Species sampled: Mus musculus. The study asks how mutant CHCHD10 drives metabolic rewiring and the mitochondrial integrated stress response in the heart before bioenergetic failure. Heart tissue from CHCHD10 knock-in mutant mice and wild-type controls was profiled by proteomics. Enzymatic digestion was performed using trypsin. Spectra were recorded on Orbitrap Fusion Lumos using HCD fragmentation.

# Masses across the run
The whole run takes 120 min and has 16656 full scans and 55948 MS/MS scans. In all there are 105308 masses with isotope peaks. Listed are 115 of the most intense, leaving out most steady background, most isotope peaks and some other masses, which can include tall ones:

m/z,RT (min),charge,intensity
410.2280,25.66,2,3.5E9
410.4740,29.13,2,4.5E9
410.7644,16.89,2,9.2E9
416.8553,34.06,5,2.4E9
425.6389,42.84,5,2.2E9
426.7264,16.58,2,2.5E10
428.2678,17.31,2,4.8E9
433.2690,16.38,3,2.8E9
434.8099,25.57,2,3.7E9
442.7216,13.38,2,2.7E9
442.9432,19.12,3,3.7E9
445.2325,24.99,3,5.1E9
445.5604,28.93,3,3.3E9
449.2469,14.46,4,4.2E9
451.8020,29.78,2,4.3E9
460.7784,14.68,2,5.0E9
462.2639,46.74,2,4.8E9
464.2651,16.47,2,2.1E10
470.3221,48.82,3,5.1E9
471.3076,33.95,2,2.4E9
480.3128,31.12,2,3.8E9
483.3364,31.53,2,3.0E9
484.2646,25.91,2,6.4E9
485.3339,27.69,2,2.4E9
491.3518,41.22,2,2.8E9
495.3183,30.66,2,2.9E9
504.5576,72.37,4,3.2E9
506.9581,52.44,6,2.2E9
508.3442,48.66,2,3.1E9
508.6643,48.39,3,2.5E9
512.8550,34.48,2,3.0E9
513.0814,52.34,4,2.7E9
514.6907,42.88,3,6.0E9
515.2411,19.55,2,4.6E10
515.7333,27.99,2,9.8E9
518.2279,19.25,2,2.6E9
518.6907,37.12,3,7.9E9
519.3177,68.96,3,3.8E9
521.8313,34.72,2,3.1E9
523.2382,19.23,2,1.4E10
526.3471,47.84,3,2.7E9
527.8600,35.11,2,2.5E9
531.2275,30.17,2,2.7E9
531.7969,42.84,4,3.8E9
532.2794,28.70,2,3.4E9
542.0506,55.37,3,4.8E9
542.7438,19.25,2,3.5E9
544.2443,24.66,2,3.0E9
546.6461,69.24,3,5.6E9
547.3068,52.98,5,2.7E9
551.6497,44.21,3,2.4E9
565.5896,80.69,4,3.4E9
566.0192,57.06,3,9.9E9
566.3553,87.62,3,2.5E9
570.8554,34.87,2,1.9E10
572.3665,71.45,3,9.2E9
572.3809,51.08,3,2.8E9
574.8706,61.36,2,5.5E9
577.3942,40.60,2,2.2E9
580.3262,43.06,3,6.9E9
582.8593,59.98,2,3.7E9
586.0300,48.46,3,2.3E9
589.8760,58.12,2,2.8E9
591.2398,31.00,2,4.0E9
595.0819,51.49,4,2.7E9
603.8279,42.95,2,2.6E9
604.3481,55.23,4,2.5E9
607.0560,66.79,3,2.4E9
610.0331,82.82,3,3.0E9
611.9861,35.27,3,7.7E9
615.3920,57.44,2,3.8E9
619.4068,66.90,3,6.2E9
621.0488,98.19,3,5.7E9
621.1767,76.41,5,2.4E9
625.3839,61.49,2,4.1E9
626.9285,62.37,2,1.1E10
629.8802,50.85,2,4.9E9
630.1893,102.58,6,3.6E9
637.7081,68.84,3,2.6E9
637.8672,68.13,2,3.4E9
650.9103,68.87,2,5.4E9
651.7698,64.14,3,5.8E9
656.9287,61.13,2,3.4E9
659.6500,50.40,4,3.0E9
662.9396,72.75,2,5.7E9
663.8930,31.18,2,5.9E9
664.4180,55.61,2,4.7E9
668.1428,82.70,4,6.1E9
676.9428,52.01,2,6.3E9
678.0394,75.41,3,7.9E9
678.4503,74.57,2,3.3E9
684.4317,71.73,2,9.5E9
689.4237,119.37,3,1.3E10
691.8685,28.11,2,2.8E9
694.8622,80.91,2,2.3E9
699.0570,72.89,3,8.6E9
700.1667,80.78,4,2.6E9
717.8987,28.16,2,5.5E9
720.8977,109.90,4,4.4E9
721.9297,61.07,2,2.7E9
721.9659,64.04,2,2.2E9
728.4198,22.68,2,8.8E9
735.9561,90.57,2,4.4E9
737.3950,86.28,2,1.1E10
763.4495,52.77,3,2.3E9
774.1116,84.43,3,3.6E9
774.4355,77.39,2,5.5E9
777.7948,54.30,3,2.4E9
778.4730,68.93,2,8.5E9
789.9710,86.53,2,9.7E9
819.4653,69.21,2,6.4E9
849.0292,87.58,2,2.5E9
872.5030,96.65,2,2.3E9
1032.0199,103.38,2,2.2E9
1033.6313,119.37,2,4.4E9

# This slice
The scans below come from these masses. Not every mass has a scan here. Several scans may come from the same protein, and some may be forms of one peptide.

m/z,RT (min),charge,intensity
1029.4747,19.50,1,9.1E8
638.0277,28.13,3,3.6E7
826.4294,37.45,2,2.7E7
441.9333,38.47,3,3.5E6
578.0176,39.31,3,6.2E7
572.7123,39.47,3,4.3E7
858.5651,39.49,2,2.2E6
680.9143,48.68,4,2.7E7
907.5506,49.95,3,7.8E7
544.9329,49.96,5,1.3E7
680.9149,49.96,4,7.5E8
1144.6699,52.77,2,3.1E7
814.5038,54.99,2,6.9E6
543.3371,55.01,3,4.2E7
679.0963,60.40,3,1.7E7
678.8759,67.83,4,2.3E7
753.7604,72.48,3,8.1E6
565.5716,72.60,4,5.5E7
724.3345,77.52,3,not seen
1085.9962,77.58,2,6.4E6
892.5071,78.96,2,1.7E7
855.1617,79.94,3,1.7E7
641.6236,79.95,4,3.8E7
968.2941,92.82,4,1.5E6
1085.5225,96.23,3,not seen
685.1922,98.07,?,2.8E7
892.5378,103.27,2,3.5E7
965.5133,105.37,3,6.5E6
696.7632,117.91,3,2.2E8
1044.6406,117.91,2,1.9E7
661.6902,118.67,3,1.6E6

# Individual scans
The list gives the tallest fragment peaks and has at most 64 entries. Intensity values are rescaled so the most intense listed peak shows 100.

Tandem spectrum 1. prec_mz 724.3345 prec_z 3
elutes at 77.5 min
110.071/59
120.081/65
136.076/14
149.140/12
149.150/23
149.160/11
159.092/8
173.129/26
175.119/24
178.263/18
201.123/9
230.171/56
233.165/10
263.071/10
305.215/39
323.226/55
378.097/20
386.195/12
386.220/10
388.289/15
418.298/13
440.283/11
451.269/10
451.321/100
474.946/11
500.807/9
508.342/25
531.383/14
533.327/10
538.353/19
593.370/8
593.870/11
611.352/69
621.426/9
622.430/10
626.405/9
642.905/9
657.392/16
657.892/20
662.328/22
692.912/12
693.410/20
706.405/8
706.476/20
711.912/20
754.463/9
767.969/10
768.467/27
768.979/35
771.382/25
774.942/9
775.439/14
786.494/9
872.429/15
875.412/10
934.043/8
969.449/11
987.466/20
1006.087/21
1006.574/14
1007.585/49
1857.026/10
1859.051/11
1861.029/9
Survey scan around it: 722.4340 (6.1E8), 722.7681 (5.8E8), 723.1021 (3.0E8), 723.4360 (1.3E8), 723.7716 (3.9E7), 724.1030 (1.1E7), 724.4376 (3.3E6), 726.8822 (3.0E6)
Putative peptide: TVM[+15.9949]DDFAQFLDTC[+57.0215]C[+57.0215]K[+304.2071]
ID confidence: fairly high, 85%
Protein: Albumin (Alb, P07724)
Identified fragments: 451.321 is y1 | 611.352 is y2 | 120.081 is immonium F | 305.215 is intact tag | 173.129 is a2 | 771.382 is y3 | 378.097 is internal-M[+15.9949]DD | 987.466 is y5 | 872.429 is y4 | 386.195 is y3++ | 969.449 is y5-H2O | 201.123 is b2

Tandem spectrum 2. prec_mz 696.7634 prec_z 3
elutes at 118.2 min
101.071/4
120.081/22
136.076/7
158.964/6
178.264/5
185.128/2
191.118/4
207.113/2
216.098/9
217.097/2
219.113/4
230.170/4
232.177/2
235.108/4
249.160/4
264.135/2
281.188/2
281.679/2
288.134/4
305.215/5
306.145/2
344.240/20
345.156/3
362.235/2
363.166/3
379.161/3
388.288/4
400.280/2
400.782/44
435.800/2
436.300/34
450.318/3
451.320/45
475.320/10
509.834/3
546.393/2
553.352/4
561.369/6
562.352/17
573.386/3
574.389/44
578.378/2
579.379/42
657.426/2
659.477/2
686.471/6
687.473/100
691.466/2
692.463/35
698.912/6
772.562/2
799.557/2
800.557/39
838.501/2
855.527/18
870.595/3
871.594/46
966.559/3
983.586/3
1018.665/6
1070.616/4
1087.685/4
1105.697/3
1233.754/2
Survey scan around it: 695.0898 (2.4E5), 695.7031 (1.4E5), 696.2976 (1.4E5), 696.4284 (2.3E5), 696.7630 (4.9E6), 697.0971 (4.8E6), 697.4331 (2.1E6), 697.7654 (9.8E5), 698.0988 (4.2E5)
Putative peptide: [+304.2071]-GLVLIAFSQYLQK[+304.2071]
ID confidence: high, 99%
Protein: Albumin (Alb, P07724)
Identified fragments: 687.473 is b4 | 871.594 is b6 | 451.320 is y1 | 574.389 is b3 | 579.379 is y2 | 800.557 is b5 | 692.463 is y3 | 120.081 is immonium F | 855.527 is y4 | 562.352 is y2-NH3 | 475.320 is b2 | 216.098 is internal-SQ | 136.076 is immonium Y | 561.369 is y2-H2O | 1018.665 is b7 | 305.215 is intact tag | 1087.685 is b8-H2O | 288.134 is internal-AFS-H2O | 219.113 is internal-AF | 1070.616 is y6 | 235.108 is internal-FS | 101.071 is immonium Q | 191.118 is internal-AF-CO | 379.161 is internal-SQY | 363.166 is internal-FSQ | 983.586 is y5 | 966.559 is y5-NH3 | 345.156 is internal-FSQ-H2O | 1105.697 is b8 | 306.145 is internal-AFS | 659.477 is a4 | 362.235 is b1 | 281.679 is y2-NH3++ | 546.393 is a3 | 838.501 is y4-NH3 | 217.097 is internal-FS-H2O | 207.113 is internal-FS-CO | 772.562 is a5 | 1233.754 is b9 | 185.128 is internal-IA

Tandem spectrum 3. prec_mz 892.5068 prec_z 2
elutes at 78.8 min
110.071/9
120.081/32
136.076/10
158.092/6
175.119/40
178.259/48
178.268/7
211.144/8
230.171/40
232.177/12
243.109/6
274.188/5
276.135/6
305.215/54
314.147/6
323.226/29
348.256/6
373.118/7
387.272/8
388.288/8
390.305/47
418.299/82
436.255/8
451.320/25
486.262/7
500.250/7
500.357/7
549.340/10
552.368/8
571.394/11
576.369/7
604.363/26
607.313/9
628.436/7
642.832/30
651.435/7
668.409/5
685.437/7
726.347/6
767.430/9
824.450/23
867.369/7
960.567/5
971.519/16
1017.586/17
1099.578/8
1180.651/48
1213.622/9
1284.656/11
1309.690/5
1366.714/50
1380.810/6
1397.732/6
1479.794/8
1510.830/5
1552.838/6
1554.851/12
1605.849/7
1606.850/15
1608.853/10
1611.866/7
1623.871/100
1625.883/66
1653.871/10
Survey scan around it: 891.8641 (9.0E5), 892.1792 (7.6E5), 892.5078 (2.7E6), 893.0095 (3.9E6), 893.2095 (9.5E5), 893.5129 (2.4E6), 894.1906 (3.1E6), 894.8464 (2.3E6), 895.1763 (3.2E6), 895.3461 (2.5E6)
Putative peptide: [+304.2071]-LGEYGFQNAILVR
ID confidence: medium, 80%
Runners-up: [+304.2071]-LGEYGFQNALIVR, very low, 20%
The sequence fits with Ile and with Leu.
Protein: Albumin (Alb, P07724)
Identified fragments (first sequence): 418.299 is b1 | 305.215 is intact tag | 1366.714 is y12 | 1180.651 is y10 | 390.305 is a1 | 175.119 is y1 | 120.081 is immonium F | 604.363 is b3 | 824.450 is b5 | 1017.586 is y9 | 971.519 is b6 | 1284.656 is b9 | 571.394 is y5 | 136.076 is immonium Y | 767.430 is b4 | 1213.622 is b8 | 1099.578 is b7 | 387.272 is y3 | 685.437 is y6 | 576.369 is a3 | 500.357 is y4 | 243.109 is internal-QN | 1397.732 is b10 | 276.135 is internal-FQ | 314.147 is internal-QNA | 158.092 is y1-NH3 | 668.409 is y6-NH3 | 1309.690 is y11 | 274.188 is y2 | 1510.830 is b11 | 960.567 is y8

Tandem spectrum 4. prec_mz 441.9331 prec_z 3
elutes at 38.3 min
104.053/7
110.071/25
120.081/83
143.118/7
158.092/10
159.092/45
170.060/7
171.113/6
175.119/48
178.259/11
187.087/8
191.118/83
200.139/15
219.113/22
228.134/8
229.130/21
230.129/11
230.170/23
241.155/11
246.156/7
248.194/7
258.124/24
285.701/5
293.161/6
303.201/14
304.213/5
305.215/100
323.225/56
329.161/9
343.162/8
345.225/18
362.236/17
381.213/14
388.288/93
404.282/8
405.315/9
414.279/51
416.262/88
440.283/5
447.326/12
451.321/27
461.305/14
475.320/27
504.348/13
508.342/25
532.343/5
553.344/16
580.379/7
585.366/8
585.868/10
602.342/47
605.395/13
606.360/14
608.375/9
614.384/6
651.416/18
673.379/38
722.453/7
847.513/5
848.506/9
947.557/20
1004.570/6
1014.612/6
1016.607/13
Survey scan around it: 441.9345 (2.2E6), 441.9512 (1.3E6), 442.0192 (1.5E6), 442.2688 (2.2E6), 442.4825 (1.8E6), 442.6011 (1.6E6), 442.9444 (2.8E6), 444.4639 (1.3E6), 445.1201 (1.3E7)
Putative peptide: AFK[+304.2071]AWAVAR
ID confidence: high, 99%
Protein: Albumin (Alb, P07724)
Identified fragments: 305.215 is intact tag | 416.262 is y4 | 120.081 is immonium F | 191.118 is a2 | 175.119 is y1 | 602.342 is y5 | 159.092 is immonium W | 673.379 is y6 | 258.124 is internal-AW | 219.113 is b2 | 229.130 is y2-NH3 | 651.416 is b3 | 345.225 is y3 | 553.344 is y7++ | 504.348 is internal-K[+304.2071]A | 230.129 is internal-AW-CO | 158.092 is y1-NH3 | 329.161 is internal-AWA | 722.453 is b4 | 580.379 is internal-FK[+304.2071] | 143.118 is internal-AV-CO | 246.156 is y2 | 293.161 is y5-NH3++ | 171.113 is internal-AV

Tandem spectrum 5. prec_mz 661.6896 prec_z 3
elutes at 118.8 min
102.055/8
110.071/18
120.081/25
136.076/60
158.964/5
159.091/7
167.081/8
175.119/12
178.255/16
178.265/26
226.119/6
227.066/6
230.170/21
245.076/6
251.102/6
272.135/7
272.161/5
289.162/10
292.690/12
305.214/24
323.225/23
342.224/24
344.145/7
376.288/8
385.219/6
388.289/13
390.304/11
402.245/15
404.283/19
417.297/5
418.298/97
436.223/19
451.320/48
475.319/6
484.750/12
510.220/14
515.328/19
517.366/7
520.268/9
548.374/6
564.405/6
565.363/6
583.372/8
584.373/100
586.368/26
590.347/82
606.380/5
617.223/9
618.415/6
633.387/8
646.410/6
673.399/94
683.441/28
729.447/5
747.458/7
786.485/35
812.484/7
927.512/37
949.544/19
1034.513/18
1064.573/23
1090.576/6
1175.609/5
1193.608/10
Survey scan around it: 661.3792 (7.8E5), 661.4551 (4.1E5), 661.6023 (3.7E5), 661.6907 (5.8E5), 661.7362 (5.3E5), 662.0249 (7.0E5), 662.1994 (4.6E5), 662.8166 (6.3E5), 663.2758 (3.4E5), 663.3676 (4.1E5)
Putative peptide: [+304.2071]-LP[+15.9949]C[+57.0215]VEDYLSAILNR
ID confidence: medium, 75%
Protein: Albumin (Alb, P07724), if the peptide is right
Identified fragments: 418.298 is b1 | 673.399 is y6 | 136.076 is immonium Y | 786.485 is y7 | 586.368 is y5 | 305.214 is intact tag | 1064.573 is y9 | 515.328 is y4 | 949.544 is y8 | 1034.513 is b6 | 402.245 is y3 | 175.119 is y1 | 390.304 is a1 | 289.162 is y2 | 1193.608 is y10 | 617.223 is internal-P[+15.9949]C[+57.0215]VED | 102.055 is immonium E | 344.145 is internal-VED | 272.135 is y2-NH3 | 385.219 is y3-NH3 | 272.161 is internal-LSA | 1175.609 is y10-H2O

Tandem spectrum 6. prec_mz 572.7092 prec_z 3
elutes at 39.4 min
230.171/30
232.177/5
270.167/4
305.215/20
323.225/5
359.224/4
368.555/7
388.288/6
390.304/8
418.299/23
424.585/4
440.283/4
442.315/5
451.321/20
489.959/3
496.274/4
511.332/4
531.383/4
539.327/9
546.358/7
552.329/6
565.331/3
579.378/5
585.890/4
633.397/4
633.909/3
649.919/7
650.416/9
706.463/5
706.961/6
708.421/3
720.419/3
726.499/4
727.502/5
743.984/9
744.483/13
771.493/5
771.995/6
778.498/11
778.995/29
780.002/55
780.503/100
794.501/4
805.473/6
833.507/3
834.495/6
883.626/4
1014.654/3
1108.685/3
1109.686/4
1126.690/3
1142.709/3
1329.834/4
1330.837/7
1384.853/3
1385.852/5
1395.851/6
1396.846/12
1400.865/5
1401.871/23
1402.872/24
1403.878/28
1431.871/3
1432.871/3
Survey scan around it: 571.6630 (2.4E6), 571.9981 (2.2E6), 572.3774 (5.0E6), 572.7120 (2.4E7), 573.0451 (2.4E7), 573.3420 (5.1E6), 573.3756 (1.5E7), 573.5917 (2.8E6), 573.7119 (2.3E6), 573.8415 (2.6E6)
Putative peptide: [+304.2071]-LQSSLK[+304.2071]K[+304.2071]
ID confidence: fairly high, 90%
Protein: Transcription factor BTF3 homolog 4 (Btf3l4, Q9CQH7)
Identified fragments: 418.299 is b1 | 451.321 is y1 | 305.215 is intact tag | 650.416 is y6++ isotope | 390.304 is a1 | 649.919 is y6++ | 546.358 is b2 | 442.315 is y2++ | 633.397 is b3 | 585.890 is y5++ | 883.626 is y2 | 833.507 is b5 | 720.419 is b4

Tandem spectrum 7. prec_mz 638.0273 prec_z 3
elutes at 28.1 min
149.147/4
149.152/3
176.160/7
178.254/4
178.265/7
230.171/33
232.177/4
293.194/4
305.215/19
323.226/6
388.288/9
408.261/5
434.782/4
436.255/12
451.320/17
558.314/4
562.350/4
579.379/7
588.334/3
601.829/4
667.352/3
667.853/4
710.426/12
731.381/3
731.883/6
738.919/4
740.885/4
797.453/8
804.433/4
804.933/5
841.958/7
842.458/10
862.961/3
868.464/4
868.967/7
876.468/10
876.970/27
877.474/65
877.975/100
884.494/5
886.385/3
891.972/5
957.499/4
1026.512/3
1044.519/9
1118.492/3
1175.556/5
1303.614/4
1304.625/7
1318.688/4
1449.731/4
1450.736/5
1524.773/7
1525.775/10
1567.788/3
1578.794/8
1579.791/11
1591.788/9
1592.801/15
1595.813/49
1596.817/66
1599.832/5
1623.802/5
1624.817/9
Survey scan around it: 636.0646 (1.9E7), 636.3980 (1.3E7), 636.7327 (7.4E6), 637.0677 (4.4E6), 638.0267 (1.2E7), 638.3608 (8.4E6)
Putative peptide: [+304.2071]-MK[+304.2071]C[+57.0215]SSMQK[+304.2071]
ID confidence: high, 99%
Protein: Albumin (Alb, P07724)
Identified fragments: 305.215 is intact tag | 451.320 is y1 | 436.255 is b1 | 710.426 is y3 | 1044.519 is y6 | 797.453 is y4 | 579.379 is y2 | 731.883 is b7++ isotope | 884.494 is y5 | 408.261 is a1 | 601.829 is b5++ | 562.350 is y2-NH3 | 738.919 is y7++ | 434.782 is b2++ | 667.853 is b6++ isotope | 558.314 is b4++ | 1026.512 is y6-H2O | 731.381 is b7++ | 667.352 is b6++

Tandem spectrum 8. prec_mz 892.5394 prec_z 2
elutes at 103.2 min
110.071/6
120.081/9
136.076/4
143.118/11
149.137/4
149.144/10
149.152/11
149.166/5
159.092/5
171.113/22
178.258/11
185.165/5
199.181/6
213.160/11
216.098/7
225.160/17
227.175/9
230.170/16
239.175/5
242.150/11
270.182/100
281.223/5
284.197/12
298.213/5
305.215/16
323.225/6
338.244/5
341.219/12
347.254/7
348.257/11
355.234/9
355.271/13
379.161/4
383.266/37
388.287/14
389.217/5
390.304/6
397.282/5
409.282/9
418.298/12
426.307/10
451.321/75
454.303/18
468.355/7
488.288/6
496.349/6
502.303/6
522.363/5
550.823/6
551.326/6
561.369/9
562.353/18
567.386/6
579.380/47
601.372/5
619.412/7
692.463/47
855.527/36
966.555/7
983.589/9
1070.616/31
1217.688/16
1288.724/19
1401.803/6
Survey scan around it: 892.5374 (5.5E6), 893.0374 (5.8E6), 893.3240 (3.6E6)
Relative to scan 2, the neutral mass is about 304.20 Da lighter. Shared peaks include scan 2's y1, y2, y3, y4, y5 and y6. Shifted by that mass: that scan's b2 to 171.113, b3 to 270.182, b4 to 383.266, b5 to 496.349, b6 to 567.386.
Putative peptide: GLVLIAFSQYLQK[+304.2071]
ID confidence: high, 99%
Protein: Albumin (Alb, P07724)
Identified fragments: 270.182 is b3 | 451.321 is y1 | 692.463 is y3 | 579.380 is y2 | 383.266 is b4 | 855.527 is y4 | 1070.616 is y6 | 171.113 is b2 | 1288.724 is y8 | 562.353 is y2-NH3 | 1217.688 is y7 | 305.215 is intact tag | 355.271 is a4 | 242.150 is internal-LQ | 143.118 is a2 | 213.160 is internal-LV | 227.175 is internal-LI | 983.589 is y5 | 561.369 is y2-H2O | 120.081 is immonium F | 216.098 is internal-SQ | 966.555 is y5-NH3 | 468.355 is a5 | 567.386 is b6 | 199.181 is internal-LI-CO | 1401.803 is y9 | 496.349 is b5 | 397.282 is internal-VLIA | 185.165 is internal-LV-CO | 298.213 is internal-LIA | 136.076 is immonium Y | 379.161 is internal-SQY

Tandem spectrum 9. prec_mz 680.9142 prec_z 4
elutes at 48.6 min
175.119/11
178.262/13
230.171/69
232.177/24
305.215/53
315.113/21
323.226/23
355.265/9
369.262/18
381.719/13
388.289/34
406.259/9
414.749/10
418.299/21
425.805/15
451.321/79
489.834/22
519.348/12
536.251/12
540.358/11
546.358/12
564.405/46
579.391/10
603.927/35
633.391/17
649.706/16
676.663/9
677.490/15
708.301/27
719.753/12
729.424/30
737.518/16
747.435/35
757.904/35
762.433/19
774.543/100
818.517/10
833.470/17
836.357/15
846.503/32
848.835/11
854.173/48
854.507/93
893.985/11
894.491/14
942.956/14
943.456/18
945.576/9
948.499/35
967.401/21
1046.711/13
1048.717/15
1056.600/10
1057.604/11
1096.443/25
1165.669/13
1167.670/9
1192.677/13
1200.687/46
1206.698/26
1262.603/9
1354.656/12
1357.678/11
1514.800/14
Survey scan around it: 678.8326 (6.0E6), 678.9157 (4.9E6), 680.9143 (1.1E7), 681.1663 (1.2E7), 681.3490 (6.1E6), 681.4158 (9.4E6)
Putative peptide: [+304.2071]-K[+304.2071]LQTC[+57.0215]C[+57.0215]DK[+304.2071]PLLK[+304.2071]
ID confidence: high, 99%
Protein: Albumin (Alb, P07724)
Identified fragments: 774.543 is y4 | 451.321 is y1 | 305.215 is intact tag | 564.405 is y2 | 603.927 is y5++ | 757.904 is b7++ | 489.834 is b3++ | 369.262 is b1++ | 649.706 is b8+++ | 737.518 is b1 | 677.490 is y3 | 425.805 is b2++ | 1514.800 is b7 | 719.753 is b10+++ | 540.358 is b4++ | 676.663 is parent-NH3++++

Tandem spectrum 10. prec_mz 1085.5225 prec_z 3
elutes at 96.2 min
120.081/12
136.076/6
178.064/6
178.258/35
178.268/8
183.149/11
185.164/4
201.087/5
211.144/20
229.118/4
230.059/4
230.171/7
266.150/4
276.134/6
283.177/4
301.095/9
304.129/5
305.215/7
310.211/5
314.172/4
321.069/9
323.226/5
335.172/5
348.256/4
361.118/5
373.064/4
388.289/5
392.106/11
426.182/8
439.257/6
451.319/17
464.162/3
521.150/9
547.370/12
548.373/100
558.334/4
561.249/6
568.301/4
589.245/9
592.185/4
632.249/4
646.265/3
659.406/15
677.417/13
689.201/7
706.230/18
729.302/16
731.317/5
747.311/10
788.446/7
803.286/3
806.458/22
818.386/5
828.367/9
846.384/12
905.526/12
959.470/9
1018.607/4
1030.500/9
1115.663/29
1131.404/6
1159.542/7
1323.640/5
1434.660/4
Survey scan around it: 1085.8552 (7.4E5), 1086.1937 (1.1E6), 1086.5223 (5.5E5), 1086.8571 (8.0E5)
Putative peptide: C[+57.0215]C[+57.0215]AEANPPAC[+57.0215]YGTVLAEFQPLVEEPK[+304.2071]
ID confidence: high, 99%
Protein: Albumin (Alb, P07724)
Identified fragments: 548.373 is y2 | 1115.663 is y7 | 806.458 is y4 | 211.144 is internal-PL | 706.230 is b6 | 451.319 is y1 | 659.406 is y3-H2O | 677.417 is y3 | 905.526 is y5 | 120.081 is immonium F | 392.106 is b3 | 183.149 is internal-PL-CO | 521.150 is b4 | 321.069 is b2 | 589.245 is internal-PPAC[+57.0215]Y | 426.182 is internal-PPAC[+57.0215] | 689.201 is b6-NH3 | 788.446 is y4-H2O | 305.215 is intact tag | 439.257 is internal-PLVE | 136.076 is immonium Y | 1131.404 is b10 | 276.134 is internal-FQ | 361.118 is internal-C[+57.0215]AE | 201.087 is internal-AE | 310.211 is internal-PLV | 592.185 is b5 | 266.150 is internal-PPA | 229.118 is internal-VE | 558.334 is y7++ | 568.301 is internal-PLVEE | 1018.607 is y6 | 314.172 is internal-LAE | 803.286 is b7 | 646.265 is internal-PPAC[+57.0215]YG

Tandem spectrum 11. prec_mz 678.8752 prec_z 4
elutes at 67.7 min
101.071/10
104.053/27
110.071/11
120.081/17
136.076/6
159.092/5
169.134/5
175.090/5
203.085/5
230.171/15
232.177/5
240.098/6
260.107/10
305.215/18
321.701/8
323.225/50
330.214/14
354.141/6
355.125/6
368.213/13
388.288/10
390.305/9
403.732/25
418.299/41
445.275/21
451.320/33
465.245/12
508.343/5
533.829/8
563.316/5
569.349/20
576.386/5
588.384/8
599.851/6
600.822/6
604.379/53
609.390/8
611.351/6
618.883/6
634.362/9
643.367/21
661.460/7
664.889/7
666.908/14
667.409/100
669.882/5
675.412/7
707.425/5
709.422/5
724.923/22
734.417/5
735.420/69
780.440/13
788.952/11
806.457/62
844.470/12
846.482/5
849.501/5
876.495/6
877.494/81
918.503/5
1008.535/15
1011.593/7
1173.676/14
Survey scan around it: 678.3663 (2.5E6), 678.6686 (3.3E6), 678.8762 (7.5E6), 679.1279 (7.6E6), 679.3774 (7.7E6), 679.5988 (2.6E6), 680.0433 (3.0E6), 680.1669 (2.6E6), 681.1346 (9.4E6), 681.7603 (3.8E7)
Putative peptide: no reliable match

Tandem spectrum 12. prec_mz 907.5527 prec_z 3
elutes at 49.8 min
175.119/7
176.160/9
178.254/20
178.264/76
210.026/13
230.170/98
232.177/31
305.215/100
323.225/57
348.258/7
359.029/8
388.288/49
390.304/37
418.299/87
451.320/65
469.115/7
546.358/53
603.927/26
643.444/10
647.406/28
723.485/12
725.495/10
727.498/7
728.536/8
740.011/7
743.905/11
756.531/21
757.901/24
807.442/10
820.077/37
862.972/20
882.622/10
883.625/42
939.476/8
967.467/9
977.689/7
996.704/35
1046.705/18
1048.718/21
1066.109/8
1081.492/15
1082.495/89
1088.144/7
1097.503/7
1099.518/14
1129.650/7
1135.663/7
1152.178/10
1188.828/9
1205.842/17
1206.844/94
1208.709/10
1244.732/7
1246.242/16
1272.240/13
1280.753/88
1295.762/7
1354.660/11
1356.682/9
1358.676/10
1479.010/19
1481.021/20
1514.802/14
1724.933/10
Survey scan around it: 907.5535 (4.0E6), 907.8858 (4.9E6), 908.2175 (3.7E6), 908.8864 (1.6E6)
Putative peptide: [+304.2071]-LQTC[+57.0215]C[+57.0215]DK[+304.2071]PLLK[+304.2071]K[+304.2071]
ID confidence: high, 99%
Protein: Albumin (Alb, P07724)
Identified fragments: 305.215 is intact tag | 1206.844 is y5 | 1082.495 is b6 | 418.299 is b1 | 451.320 is y1 | 546.358 is b2 | 883.625 is y2 | 820.077 is y6++ | 390.304 is a1 | 996.704 is y3 | 647.406 is b3 | 603.927 is y5++ | 757.901 is b7++ | 756.531 is internal-K[+304.2071]PLL | 862.972 is b9++ | 1514.802 is b7 | 1152.178 is y11++ | 1724.933 is b9 | 643.444 is internal-K[+304.2071]PL | 807.442 is b4 | 967.467 is b5 | 939.476 is a5 | 1135.663 is b11++ | 1088.144 is y10++

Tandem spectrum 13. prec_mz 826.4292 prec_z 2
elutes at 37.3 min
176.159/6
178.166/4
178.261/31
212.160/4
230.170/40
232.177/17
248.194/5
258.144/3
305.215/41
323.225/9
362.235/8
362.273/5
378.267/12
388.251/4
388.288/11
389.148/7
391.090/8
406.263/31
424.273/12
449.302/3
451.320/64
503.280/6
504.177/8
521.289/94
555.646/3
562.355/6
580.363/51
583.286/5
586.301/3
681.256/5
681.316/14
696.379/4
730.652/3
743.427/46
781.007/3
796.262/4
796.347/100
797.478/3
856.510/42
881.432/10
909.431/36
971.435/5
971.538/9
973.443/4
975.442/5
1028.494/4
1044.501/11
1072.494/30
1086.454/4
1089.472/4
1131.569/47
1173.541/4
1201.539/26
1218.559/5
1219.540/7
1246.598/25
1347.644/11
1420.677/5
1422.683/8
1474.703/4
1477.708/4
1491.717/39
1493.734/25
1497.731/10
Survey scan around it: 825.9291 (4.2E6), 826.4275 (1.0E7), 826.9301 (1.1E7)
Putative peptide: [+304.2071]-TN[+0.9840]C[+57.0215]DLYEK[+304.2071]
ID confidence: high, 99%
Protein: Albumin (Alb, P07724)
Identified fragments: 796.347 is b4 | 521.289 is b2 | 451.320 is y1 | 580.363 is y2 | 1131.569 is y6 | 743.427 is y3 | 856.510 is y4 | 305.215 is intact tag | 909.431 is b5 | 406.263 is b1 | 1072.494 is b6 | 1201.539 is b7 | 1246.598 is y7 | 681.316 is b3 | 378.267 is a1 | 1044.501 is a6 | 881.432 is a5 | 971.538 is y5 | 391.090 is internal-N[+0.9840]C[+57.0215]D | 504.177 is internal-N[+0.9840]C[+57.0215]DL | 389.148 is internal-C[+57.0215]DL | 562.355 is y2-H2O | 503.280 is b2-H2O | 1173.541 is a7

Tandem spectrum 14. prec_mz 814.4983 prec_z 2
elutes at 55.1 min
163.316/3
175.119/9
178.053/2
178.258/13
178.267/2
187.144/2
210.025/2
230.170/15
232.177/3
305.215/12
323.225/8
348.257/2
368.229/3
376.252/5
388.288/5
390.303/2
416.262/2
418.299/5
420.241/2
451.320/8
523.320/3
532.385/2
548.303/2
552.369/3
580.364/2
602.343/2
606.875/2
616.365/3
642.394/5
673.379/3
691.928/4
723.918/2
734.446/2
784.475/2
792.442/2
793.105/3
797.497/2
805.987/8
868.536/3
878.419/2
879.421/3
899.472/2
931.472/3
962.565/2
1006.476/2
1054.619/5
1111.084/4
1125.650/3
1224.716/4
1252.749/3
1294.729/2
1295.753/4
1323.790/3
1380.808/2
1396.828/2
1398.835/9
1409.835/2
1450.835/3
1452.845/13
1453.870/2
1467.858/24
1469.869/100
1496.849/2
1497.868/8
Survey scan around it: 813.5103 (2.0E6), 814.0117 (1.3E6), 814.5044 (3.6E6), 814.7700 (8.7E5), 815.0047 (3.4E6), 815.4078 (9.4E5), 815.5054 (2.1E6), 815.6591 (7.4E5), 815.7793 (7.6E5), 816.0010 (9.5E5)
Relative to scan 4, this peptide measures about 304.20 Da heavier. Recurring here: scan 4's y1, y4, y5 and y6. Moved by the same mass: scan 4's b2 to 523.320.
Putative peptide: [+304.2071]-AFK[+304.2071]AWAVAR
ID confidence: fairly high, 90%
Protein: Albumin (Alb, P07724)
Identified fragments: 305.215 is intact tag | 175.119 is y1 | 805.987 is parent-NH3++ | 642.394 is b6++ | 376.252 is b1 | 691.928 is b7++ | 673.379 is y6 | 1252.749 is y8 | 523.320 is b2 | 348.257 is a1 | 1453.870 is b8 | 606.875 is b5++ | 416.262 is y4 | 602.343 is y5

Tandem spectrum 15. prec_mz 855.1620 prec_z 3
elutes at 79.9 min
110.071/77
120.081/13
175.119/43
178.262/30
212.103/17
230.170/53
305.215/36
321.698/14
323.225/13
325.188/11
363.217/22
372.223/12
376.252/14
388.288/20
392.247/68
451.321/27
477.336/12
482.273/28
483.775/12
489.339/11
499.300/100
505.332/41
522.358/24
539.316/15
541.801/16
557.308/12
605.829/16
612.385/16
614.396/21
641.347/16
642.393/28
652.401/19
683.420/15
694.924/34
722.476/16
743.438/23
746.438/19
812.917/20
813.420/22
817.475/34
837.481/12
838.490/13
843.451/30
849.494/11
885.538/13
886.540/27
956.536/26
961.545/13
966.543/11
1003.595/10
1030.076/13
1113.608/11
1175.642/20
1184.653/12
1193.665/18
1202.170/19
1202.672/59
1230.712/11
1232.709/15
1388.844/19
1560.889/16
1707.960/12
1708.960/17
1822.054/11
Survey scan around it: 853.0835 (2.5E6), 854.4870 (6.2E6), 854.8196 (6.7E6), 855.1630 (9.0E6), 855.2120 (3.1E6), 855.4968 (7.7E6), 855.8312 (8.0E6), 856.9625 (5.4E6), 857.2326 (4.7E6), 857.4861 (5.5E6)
Putative peptide: [+304.2071]-SLHTLFGDK[+304.2071]LC[+57.0215]AIPNLR
ID confidence: high, 99%
Protein: Albumin (Alb, P07724)
Identified fragments: 499.300 is y4 | 110.071 is immonium H | 392.247 is b1 | 175.119 is y1 | 505.332 is b2 | 305.215 is intact tag | 694.924 is y9++ | 843.451 is y7 | 482.273 is y4-NH3 | 642.393 is b3 | 956.536 is y8 | 743.438 is b4 | 363.217 is b4-H2O++ | 614.396 is a3 | 1175.642 is b8 | 1388.844 is y9 | 1708.960 is y12 isotope | 212.103 is internal-PN | 1560.889 is y11 | 612.385 is y5 | 683.420 is y6 | 321.698 is b3++ | 961.545 is y14++ | 120.081 is immonium F | 1030.076 is y15++ | 1707.960 is y12 | 372.223 is b4++ | 477.336 is a2 | 849.494 is parent-NH3+++ | 325.188 is internal-IPN | 1003.595 is b6
Apparently also in the isolation window: [+304.2071]-SFIGQQFAVGSHIYSIAK[+304.2071], charge 3, m/z 854.49; its peaks: 451.321 is y1 | 522.358 is y2 | 539.316 is b2 | 652.401 is b3 | 722.476 is y4 | 837.481 is b5 | 885.538 is y5

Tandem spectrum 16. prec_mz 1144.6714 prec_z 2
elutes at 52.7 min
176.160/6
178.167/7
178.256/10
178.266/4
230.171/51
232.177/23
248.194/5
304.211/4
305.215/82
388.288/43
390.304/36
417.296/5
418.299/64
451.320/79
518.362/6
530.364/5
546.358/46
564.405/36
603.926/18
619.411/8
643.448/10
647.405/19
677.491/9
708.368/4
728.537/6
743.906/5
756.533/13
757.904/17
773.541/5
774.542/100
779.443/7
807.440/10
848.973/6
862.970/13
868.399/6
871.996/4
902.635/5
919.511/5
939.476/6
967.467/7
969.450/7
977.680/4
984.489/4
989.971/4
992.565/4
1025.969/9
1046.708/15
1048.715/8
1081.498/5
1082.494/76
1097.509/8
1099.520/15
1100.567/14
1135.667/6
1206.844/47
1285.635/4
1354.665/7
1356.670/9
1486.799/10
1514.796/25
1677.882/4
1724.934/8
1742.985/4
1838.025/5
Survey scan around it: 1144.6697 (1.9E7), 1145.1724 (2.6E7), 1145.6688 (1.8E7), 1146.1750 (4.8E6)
Compared with scan 9, the neutral mass is about 432.30 Da lighter. The peaks in common include that scan's y1, y2, y3, y4 and y5++. Shifted by that mass: scan 9's b7 to 1082.494 (b6 here).
Putative peptide: [+304.2071]-LQTC[+57.0215]C[+57.0215]DK[+304.2071]PLLK[+304.2071]
ID confidence: high, 99%
Protein: Albumin (Alb, P07724)
Identified fragments: 774.542 is y4 | 305.215 is intact tag | 451.320 is y1 | 1082.494 is b6 | 418.299 is b1 | 1206.844 is y5 | 546.358 is b2 | 390.304 is a1 | 564.405 is y2 | 1514.796 is b7 | 647.405 is b3 | 603.926 is y5++ | 757.904 is b7++ | 756.533 is y4-H2O | 862.970 is b9++ | 643.448 is internal-K[+304.2071]PL | 807.440 is b4 | 1486.799 is a7 | 677.491 is y3 | 619.411 is a3 | 1724.934 is b9 | 967.467 is b5 | 779.443 is a4 | 518.362 is a2 | 868.399 is internal-C[+57.0215]C[+57.0215]DK[+304.2071] | 1135.667 is parent-H2O++ | 939.476 is a5 | 919.511 is b10++ | 1838.025 is b10 | 530.364 is internal-K[+304.2071]P | 871.996 is y9++ | 1742.985 is y9 | 708.368 is internal-C[+57.0215]DK[+304.2071]

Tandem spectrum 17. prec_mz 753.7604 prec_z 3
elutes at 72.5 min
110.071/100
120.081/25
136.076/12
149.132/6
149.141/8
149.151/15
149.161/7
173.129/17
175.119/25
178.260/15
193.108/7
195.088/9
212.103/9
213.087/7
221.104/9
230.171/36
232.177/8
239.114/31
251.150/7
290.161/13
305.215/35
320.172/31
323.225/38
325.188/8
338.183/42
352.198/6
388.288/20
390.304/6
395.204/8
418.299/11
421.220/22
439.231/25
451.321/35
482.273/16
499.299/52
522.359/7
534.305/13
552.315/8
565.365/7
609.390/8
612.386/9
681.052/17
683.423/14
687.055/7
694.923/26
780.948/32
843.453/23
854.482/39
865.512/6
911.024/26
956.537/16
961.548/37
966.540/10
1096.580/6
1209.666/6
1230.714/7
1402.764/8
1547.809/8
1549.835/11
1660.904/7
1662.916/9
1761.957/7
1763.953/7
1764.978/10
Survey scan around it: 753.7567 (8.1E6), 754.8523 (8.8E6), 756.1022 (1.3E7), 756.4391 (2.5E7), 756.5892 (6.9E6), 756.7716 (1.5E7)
Compared with scan 15, the neutral mass is about 304.20 Da lighter. Shared peaks include that scan's y1, y4, y5, y6, y7, y8, y9++ and y14++. Moved by the same mass: that scan's b3 to 338.183, b4 to 439.231.
Putative peptide: SLHTLFGDK[+304.2071]LC[+57.0215]AIPNLR
ID confidence: high, 99%
Protein: Albumin (Alb, P07724)
Identified fragments: 110.071 is immonium H | 499.299 is y4 | 338.183 is b3 | 854.482 is y12++ | 961.548 is y14++ | 305.215 is intact tag | 780.948 is y11++ | 320.172 is b3-H2O | 239.114 is internal-HT | 911.024 is y13++ | 694.923 is y9++ | 120.081 is immonium F | 439.231 is b4 | 175.119 is y1 | 843.453 is y7 | 421.220 is b4-H2O | 173.129 is a2 | 482.273 is y4-NH3 | 956.537 is y8 | 683.423 is y6 | 534.305 is b5-H2O | 221.104 is internal-HT-H2O | 612.386 is y5 | 212.103 is internal-PN | 552.315 is b5 | 325.188 is internal-IPN | 687.055 is y15+++ | 251.150 is internal-LH | 352.198 is internal-LHT

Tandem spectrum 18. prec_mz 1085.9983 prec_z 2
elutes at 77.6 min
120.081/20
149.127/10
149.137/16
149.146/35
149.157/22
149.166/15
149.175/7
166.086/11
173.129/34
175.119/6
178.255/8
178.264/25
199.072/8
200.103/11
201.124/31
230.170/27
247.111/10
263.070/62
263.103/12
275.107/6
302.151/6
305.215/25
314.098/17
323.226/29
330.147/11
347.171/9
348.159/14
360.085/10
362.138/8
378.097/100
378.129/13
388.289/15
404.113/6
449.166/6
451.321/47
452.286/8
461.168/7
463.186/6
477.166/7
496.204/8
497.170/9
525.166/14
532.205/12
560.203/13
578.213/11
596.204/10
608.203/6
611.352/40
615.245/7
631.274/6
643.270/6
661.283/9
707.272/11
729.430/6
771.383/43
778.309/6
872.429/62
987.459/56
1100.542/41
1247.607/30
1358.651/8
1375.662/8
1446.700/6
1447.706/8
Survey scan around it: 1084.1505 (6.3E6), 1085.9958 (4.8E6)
The same neutral mass as scan 1, in a different charge state and at about the same time. Shared peaks include that scan's b2, y1, y2, y3, y4 and y5.
Putative peptide: TVM[+15.9949]DDFAQFLDTC[+57.0215]C[+57.0215]K[+304.2071]
ID confidence: high, 99%
Protein: Albumin (Alb, P07724)
Identified fragments: 378.097 is internal-M[+15.9949]DD | 263.070 is internal-M[+15.9949]D | 872.429 is y4 | 987.459 is y5 | 451.321 is y1 | 771.383 is y3 | 1100.542 is y6 | 611.352 is y2 | 173.129 is a2 | 201.124 is b2 | 1247.607 is y7 | 305.215 is intact tag | 120.081 is immonium F | 525.166 is internal-M[+15.9949]DDF | 348.159 is b3 | 560.203 is b5-H2O | 378.129 is internal-DDF | 263.103 is internal-DF | 707.272 is b6-H2O | 200.103 is internal-AQ | 330.147 is b3-H2O | 578.213 is b5 | 247.111 is internal-VM[+15.9949] | 347.171 is internal-FAQ | 661.283 is b6-CH4SO | 1447.706 is y9 isotope | 1375.662 is y8 | 362.138 is internal-VM[+15.9949]D | 1358.651 is y8-NH3 | 477.166 is internal-VM[+15.9949]DD | 449.166 is internal-DDFA | 463.186 is b4 | 778.309 is b7-H2O | 1446.700 is y9

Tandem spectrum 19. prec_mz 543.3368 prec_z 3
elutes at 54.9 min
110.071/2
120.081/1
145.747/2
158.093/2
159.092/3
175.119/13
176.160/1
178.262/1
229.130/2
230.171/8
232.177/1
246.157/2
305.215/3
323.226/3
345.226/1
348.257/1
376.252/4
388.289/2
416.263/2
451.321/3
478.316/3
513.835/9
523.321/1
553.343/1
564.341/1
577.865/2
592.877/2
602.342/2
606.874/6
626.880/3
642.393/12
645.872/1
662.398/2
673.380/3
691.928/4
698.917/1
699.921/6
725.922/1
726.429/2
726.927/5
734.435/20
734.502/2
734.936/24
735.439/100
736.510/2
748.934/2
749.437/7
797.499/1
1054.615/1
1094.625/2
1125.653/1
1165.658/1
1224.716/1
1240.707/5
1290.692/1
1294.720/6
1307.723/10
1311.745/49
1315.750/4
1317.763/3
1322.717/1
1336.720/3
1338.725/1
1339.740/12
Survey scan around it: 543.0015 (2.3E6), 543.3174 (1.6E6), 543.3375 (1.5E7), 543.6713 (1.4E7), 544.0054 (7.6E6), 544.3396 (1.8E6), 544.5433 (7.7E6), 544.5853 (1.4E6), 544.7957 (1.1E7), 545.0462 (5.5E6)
The same neutral mass as scan 14, in a different charge state and at about the same time. Shared peaks include scan 14's b2, b5++, b6++, b7++, y1, y4, y5 and y6.
Putative peptide: [+304.2071]-AFK[+304.2071]AWAVAR
ID confidence: high, 99%
Protein: Albumin (Alb, P07724)
Identified fragments: 175.119 is y1 | 642.393 is b6++ | 513.835 is b4++ | 606.874 is b5++ | 376.252 is b1 | 691.928 is b7++ | 305.215 is intact tag | 626.880 is y8++ | 478.316 is b3++ | 673.380 is y6 | 159.092 is immonium W | 229.130 is y2-NH3 | 416.263 is y4 | 602.342 is y5 | 158.093 is y1-NH3 | 246.157 is y2 | 120.081 is immonium F | 523.321 is b2 | 345.226 is y3 | 348.257 is a1 | 553.343 is y7++

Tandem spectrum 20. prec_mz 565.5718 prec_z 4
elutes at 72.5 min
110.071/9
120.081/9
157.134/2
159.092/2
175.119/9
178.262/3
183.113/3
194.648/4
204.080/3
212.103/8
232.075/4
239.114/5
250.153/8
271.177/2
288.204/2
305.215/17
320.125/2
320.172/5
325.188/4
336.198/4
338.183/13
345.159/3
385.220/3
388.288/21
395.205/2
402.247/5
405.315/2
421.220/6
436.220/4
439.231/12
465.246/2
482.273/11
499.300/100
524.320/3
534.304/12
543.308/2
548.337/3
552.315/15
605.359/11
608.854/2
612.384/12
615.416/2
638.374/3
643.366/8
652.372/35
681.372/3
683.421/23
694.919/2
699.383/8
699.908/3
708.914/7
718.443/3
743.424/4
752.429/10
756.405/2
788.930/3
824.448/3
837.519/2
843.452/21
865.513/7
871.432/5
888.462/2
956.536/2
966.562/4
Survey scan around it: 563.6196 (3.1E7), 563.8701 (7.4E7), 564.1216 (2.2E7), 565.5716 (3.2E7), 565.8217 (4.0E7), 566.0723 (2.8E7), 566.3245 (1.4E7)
The same neutral mass as scan 17, at another charge and at about the same time. Recurring here: that scan's b5, y1, y4, y5, y6, y7, y8 and y9++.
Putative peptide: SLHTLFGDK[+304.2071]LC[+57.0215]AIPNLR
ID confidence: high, 99%
Protein: Albumin (Alb, P07724)
Identified fragments: 499.300 is y4 | 652.372 is b9++ | 683.421 is y6 | 843.452 is y7 | 305.215 is intact tag | 552.315 is b5 | 338.183 is b3 | 439.231 is b4 | 612.384 is y5 | 534.304 is b5-H2O | 605.359 is internal-GDK[+304.2071] | 482.273 is y4-NH3 | 752.429 is internal-FGDK[+304.2071] | 110.071 is immonium H | 120.081 is immonium F | 175.119 is y1 | 212.103 is internal-PN | 643.366 is b9-H2O++ | 250.153 is y4++ | 699.383 is b6 | 708.914 is b10++ | 421.220 is b4-H2O | 320.172 is b3-H2O | 871.432 is b8 | 239.114 is internal-HT | 402.247 is y3 | 325.188 is internal-IPN | 436.220 is b8++ | 743.424 is y10-H2O++ | 232.075 is internal-C[+57.0215]A | 718.443 is internal-GDK[+304.2071]L | 788.930 is b11++ | 345.159 is internal-LC[+57.0215]A | 385.220 is y3-NH3 | 204.080 is internal-C[+57.0215]A-CO | 681.372 is b6-H2O | 824.448 is b12++ | 183.113 is b2-H2O | 548.337 is internal-DK[+304.2071] | 524.320 is a5 | 699.908 is b10-H2O++ | 756.405 is b7 | 288.204 is y2 | 271.177 is y2-NH3 | 694.919 is y9++ | 956.536 is y8 | 320.125 is internal-FGD

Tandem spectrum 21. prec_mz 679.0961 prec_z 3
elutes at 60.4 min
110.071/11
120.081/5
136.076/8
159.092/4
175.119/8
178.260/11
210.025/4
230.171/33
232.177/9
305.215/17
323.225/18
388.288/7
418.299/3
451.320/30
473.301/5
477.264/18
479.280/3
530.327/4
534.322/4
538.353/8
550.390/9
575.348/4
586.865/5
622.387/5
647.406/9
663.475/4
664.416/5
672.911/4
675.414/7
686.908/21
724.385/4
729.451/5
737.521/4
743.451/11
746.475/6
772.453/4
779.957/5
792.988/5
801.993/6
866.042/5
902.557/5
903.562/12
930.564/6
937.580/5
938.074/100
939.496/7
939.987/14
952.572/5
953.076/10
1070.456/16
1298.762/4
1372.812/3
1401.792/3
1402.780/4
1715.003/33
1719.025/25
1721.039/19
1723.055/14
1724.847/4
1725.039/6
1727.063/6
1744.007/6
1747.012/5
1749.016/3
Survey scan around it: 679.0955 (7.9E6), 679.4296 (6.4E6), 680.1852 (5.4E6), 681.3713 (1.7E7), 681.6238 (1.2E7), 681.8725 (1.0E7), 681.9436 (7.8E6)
Putative peptide: unknown

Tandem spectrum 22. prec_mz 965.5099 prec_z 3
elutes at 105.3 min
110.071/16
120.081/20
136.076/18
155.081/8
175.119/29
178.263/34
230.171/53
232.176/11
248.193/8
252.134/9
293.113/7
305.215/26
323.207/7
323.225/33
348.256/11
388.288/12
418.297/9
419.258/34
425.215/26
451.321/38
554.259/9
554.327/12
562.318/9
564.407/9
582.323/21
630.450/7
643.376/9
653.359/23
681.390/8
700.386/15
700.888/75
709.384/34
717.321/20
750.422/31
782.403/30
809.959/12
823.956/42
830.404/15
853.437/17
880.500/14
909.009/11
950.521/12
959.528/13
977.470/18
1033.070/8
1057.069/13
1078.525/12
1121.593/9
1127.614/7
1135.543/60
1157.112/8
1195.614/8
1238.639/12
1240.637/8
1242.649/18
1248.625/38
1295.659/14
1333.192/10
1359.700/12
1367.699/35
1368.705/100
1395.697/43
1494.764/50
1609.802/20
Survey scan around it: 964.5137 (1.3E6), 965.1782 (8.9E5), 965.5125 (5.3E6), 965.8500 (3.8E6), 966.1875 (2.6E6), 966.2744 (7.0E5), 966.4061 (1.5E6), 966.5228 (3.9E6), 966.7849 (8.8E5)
Putative peptide: [+304.2071]-NYAEAK[+304.2071]DVFLGTFLYEYSR
ID confidence: high, 99%
Protein: Albumin (Alb, P07724)
Identified fragments: 700.888 is b7++ | 1135.543 is y9 | 1494.764 is y12 | 1395.697 is y11 | 823.956 is b9++ | 1248.625 is y10 | 419.258 is b1 | 750.422 is b8++ | 782.403 is b4 | 175.119 is y1 | 425.215 is y3 | 305.215 is intact tag | 653.359 is b3 | 582.323 is b2 | 120.081 is immonium F | 717.321 is y5 | 1609.802 is y13 | 977.470 is y7 | 136.076 is immonium Y | 853.437 is b5 | 830.404 is y6 | 880.500 is b10++ | 1057.069 is y15++ | 959.528 is b12++ | 554.327 is a2 | 1078.525 is y8 | 950.521 is b12-H2O++ | 1238.639 is y18++ | 909.009 is b11++ | 554.259 is y4 | 643.376 is b6++ | 1121.593 is y16++ | 1157.112 is y17++ | 1033.070 is b13++ | 293.113 is internal-YE

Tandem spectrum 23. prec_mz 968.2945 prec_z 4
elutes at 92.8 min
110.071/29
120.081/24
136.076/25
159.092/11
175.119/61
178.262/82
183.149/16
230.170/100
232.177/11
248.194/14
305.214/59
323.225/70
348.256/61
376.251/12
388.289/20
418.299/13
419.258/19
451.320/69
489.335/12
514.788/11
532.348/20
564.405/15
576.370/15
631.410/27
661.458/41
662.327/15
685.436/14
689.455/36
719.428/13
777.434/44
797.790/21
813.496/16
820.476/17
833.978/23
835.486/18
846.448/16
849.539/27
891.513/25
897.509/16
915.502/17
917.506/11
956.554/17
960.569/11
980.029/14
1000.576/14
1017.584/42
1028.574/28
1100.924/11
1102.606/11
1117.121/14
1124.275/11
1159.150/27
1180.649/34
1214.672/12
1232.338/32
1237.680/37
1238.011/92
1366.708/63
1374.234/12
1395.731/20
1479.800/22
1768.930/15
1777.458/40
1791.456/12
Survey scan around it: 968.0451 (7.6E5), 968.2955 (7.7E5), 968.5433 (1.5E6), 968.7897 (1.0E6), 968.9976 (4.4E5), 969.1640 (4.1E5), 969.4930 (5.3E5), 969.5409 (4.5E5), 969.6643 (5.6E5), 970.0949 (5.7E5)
Putative peptide: [+304.2071]-NLVK[+304.2071]TNC[+57.0215]DLYEK[+304.2071]LGEYGFQNAILVR
ID confidence: high, 99%
Protein: Albumin (Alb, P07724)
Identified fragments: 1366.708 is y12 | 175.119 is y1 | 305.214 is intact tag | 777.434 is b8++ | 1017.584 is y9 | 1180.649 is y10 | 631.410 is b3 | 1159.150 is y17++ | 136.076 is immonium Y | 120.081 is immonium F | 833.978 is b9++ | 1479.800 is y13 | 797.790 is b12+++ | 419.258 is b1 | 835.486 is b13+++ | 915.502 is b10++ | 956.554 is y14++ | 813.496 is y7 | 897.509 is b15+++ | 685.436 is y6 | 980.029 is b11++ | 1124.275 is b21+++ | 960.569 is y8 | 1102.606 is y16++

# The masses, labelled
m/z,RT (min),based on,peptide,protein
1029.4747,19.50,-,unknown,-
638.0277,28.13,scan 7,[+304.2071]-MK[+304.2071]C[+57.0215]SSMQK[+304.2071],Alb
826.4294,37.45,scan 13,[+304.2071]-TN[+0.9840]C[+57.0215]DLYEK[+304.2071],Alb
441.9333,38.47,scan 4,AFK[+304.2071]AWAVAR,Alb
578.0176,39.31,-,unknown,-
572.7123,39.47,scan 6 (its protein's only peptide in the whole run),[+304.2071]-LQSSLK[+304.2071]K[+304.2071],Btf3l4 (rests on one peptide)
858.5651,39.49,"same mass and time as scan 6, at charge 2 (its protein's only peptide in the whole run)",[+304.2071]-LQSSLK[+304.2071]K[+304.2071],Btf3l4 (rests on one peptide)
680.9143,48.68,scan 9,[+304.2071]-K[+304.2071]LQTC[+57.0215]C[+57.0215]DK[+304.2071]PLLK[+304.2071],Alb
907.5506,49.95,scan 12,[+304.2071]-LQTC[+57.0215]C[+57.0215]DK[+304.2071]PLLK[+304.2071]K[+304.2071],Alb
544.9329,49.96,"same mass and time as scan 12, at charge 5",[+304.2071]-LQTC[+57.0215]C[+57.0215]DK[+304.2071]PLLK[+304.2071]K[+304.2071],Alb
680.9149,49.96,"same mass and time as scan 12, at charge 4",[+304.2071]-LQTC[+57.0215]C[+57.0215]DK[+304.2071]PLLK[+304.2071]K[+304.2071],Alb
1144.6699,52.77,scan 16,[+304.2071]-LQTC[+57.0215]C[+57.0215]DK[+304.2071]PLLK[+304.2071],Alb
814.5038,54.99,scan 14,[+304.2071]-AFK[+304.2071]AWAVAR,Alb
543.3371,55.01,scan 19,[+304.2071]-AFK[+304.2071]AWAVAR,Alb
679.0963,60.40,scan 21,unknown,-
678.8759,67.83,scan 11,unknown,-
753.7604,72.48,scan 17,SLHTLFGDK[+304.2071]LC[+57.0215]AIPNLR,Alb
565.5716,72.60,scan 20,SLHTLFGDK[+304.2071]LC[+57.0215]AIPNLR,Alb
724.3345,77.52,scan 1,TVM[+15.9949]DDFAQFLDTC[+57.0215]C[+57.0215]K[+304.2071],Alb
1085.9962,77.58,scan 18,TVM[+15.9949]DDFAQFLDTC[+57.0215]C[+57.0215]K[+304.2071],Alb
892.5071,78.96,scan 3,[+304.2071]-LGEYGFQNAILVR (I or L uncertain),Alb
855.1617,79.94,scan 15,[+304.2071]-SLHTLFGDK[+304.2071]LC[+57.0215]AIPNLR,Alb
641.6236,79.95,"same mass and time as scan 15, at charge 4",[+304.2071]-SLHTLFGDK[+304.2071]LC[+57.0215]AIPNLR,Alb
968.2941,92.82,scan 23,[+304.2071]-NLVK[+304.2071]TNC[+57.0215]DLYEK[+304.2071]LGEYGFQNAILVR,Alb
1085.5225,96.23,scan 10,C[+57.0215]C[+57.0215]AEANPPAC[+57.0215]YGTVLAEFQPLVEEPK[+304.2071],Alb
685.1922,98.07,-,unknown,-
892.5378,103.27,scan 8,GLVLIAFSQYLQK[+304.2071],Alb
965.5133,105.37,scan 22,[+304.2071]-NYAEAK[+304.2071]DVFLGTFLYEYSR,Alb
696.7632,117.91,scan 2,[+304.2071]-GLVLIAFSQYLQK[+304.2071],Alb
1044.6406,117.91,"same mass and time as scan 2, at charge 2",[+304.2071]-GLVLIAFSQYLQK[+304.2071],Alb
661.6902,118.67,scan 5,[+304.2071]-LP[+15.9949]C[+57.0215]VEDYLSAILNR (uncertain),"Alb, if the peptide is right"

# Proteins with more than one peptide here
- Scans 1, 2, 3, 4, 7, 8, 9, 10, 12, 13, 14, 15, 16, 17, 18, 19, 20, 22 and 23: 13 peptides of Albumin (Alb, P07724). These scans cover residues 45-57, 89-105, 222-229, 234-242, 298-310, 342-360, 384-434 and 570-584 of its 608 residues. Scan 5 may belong here too.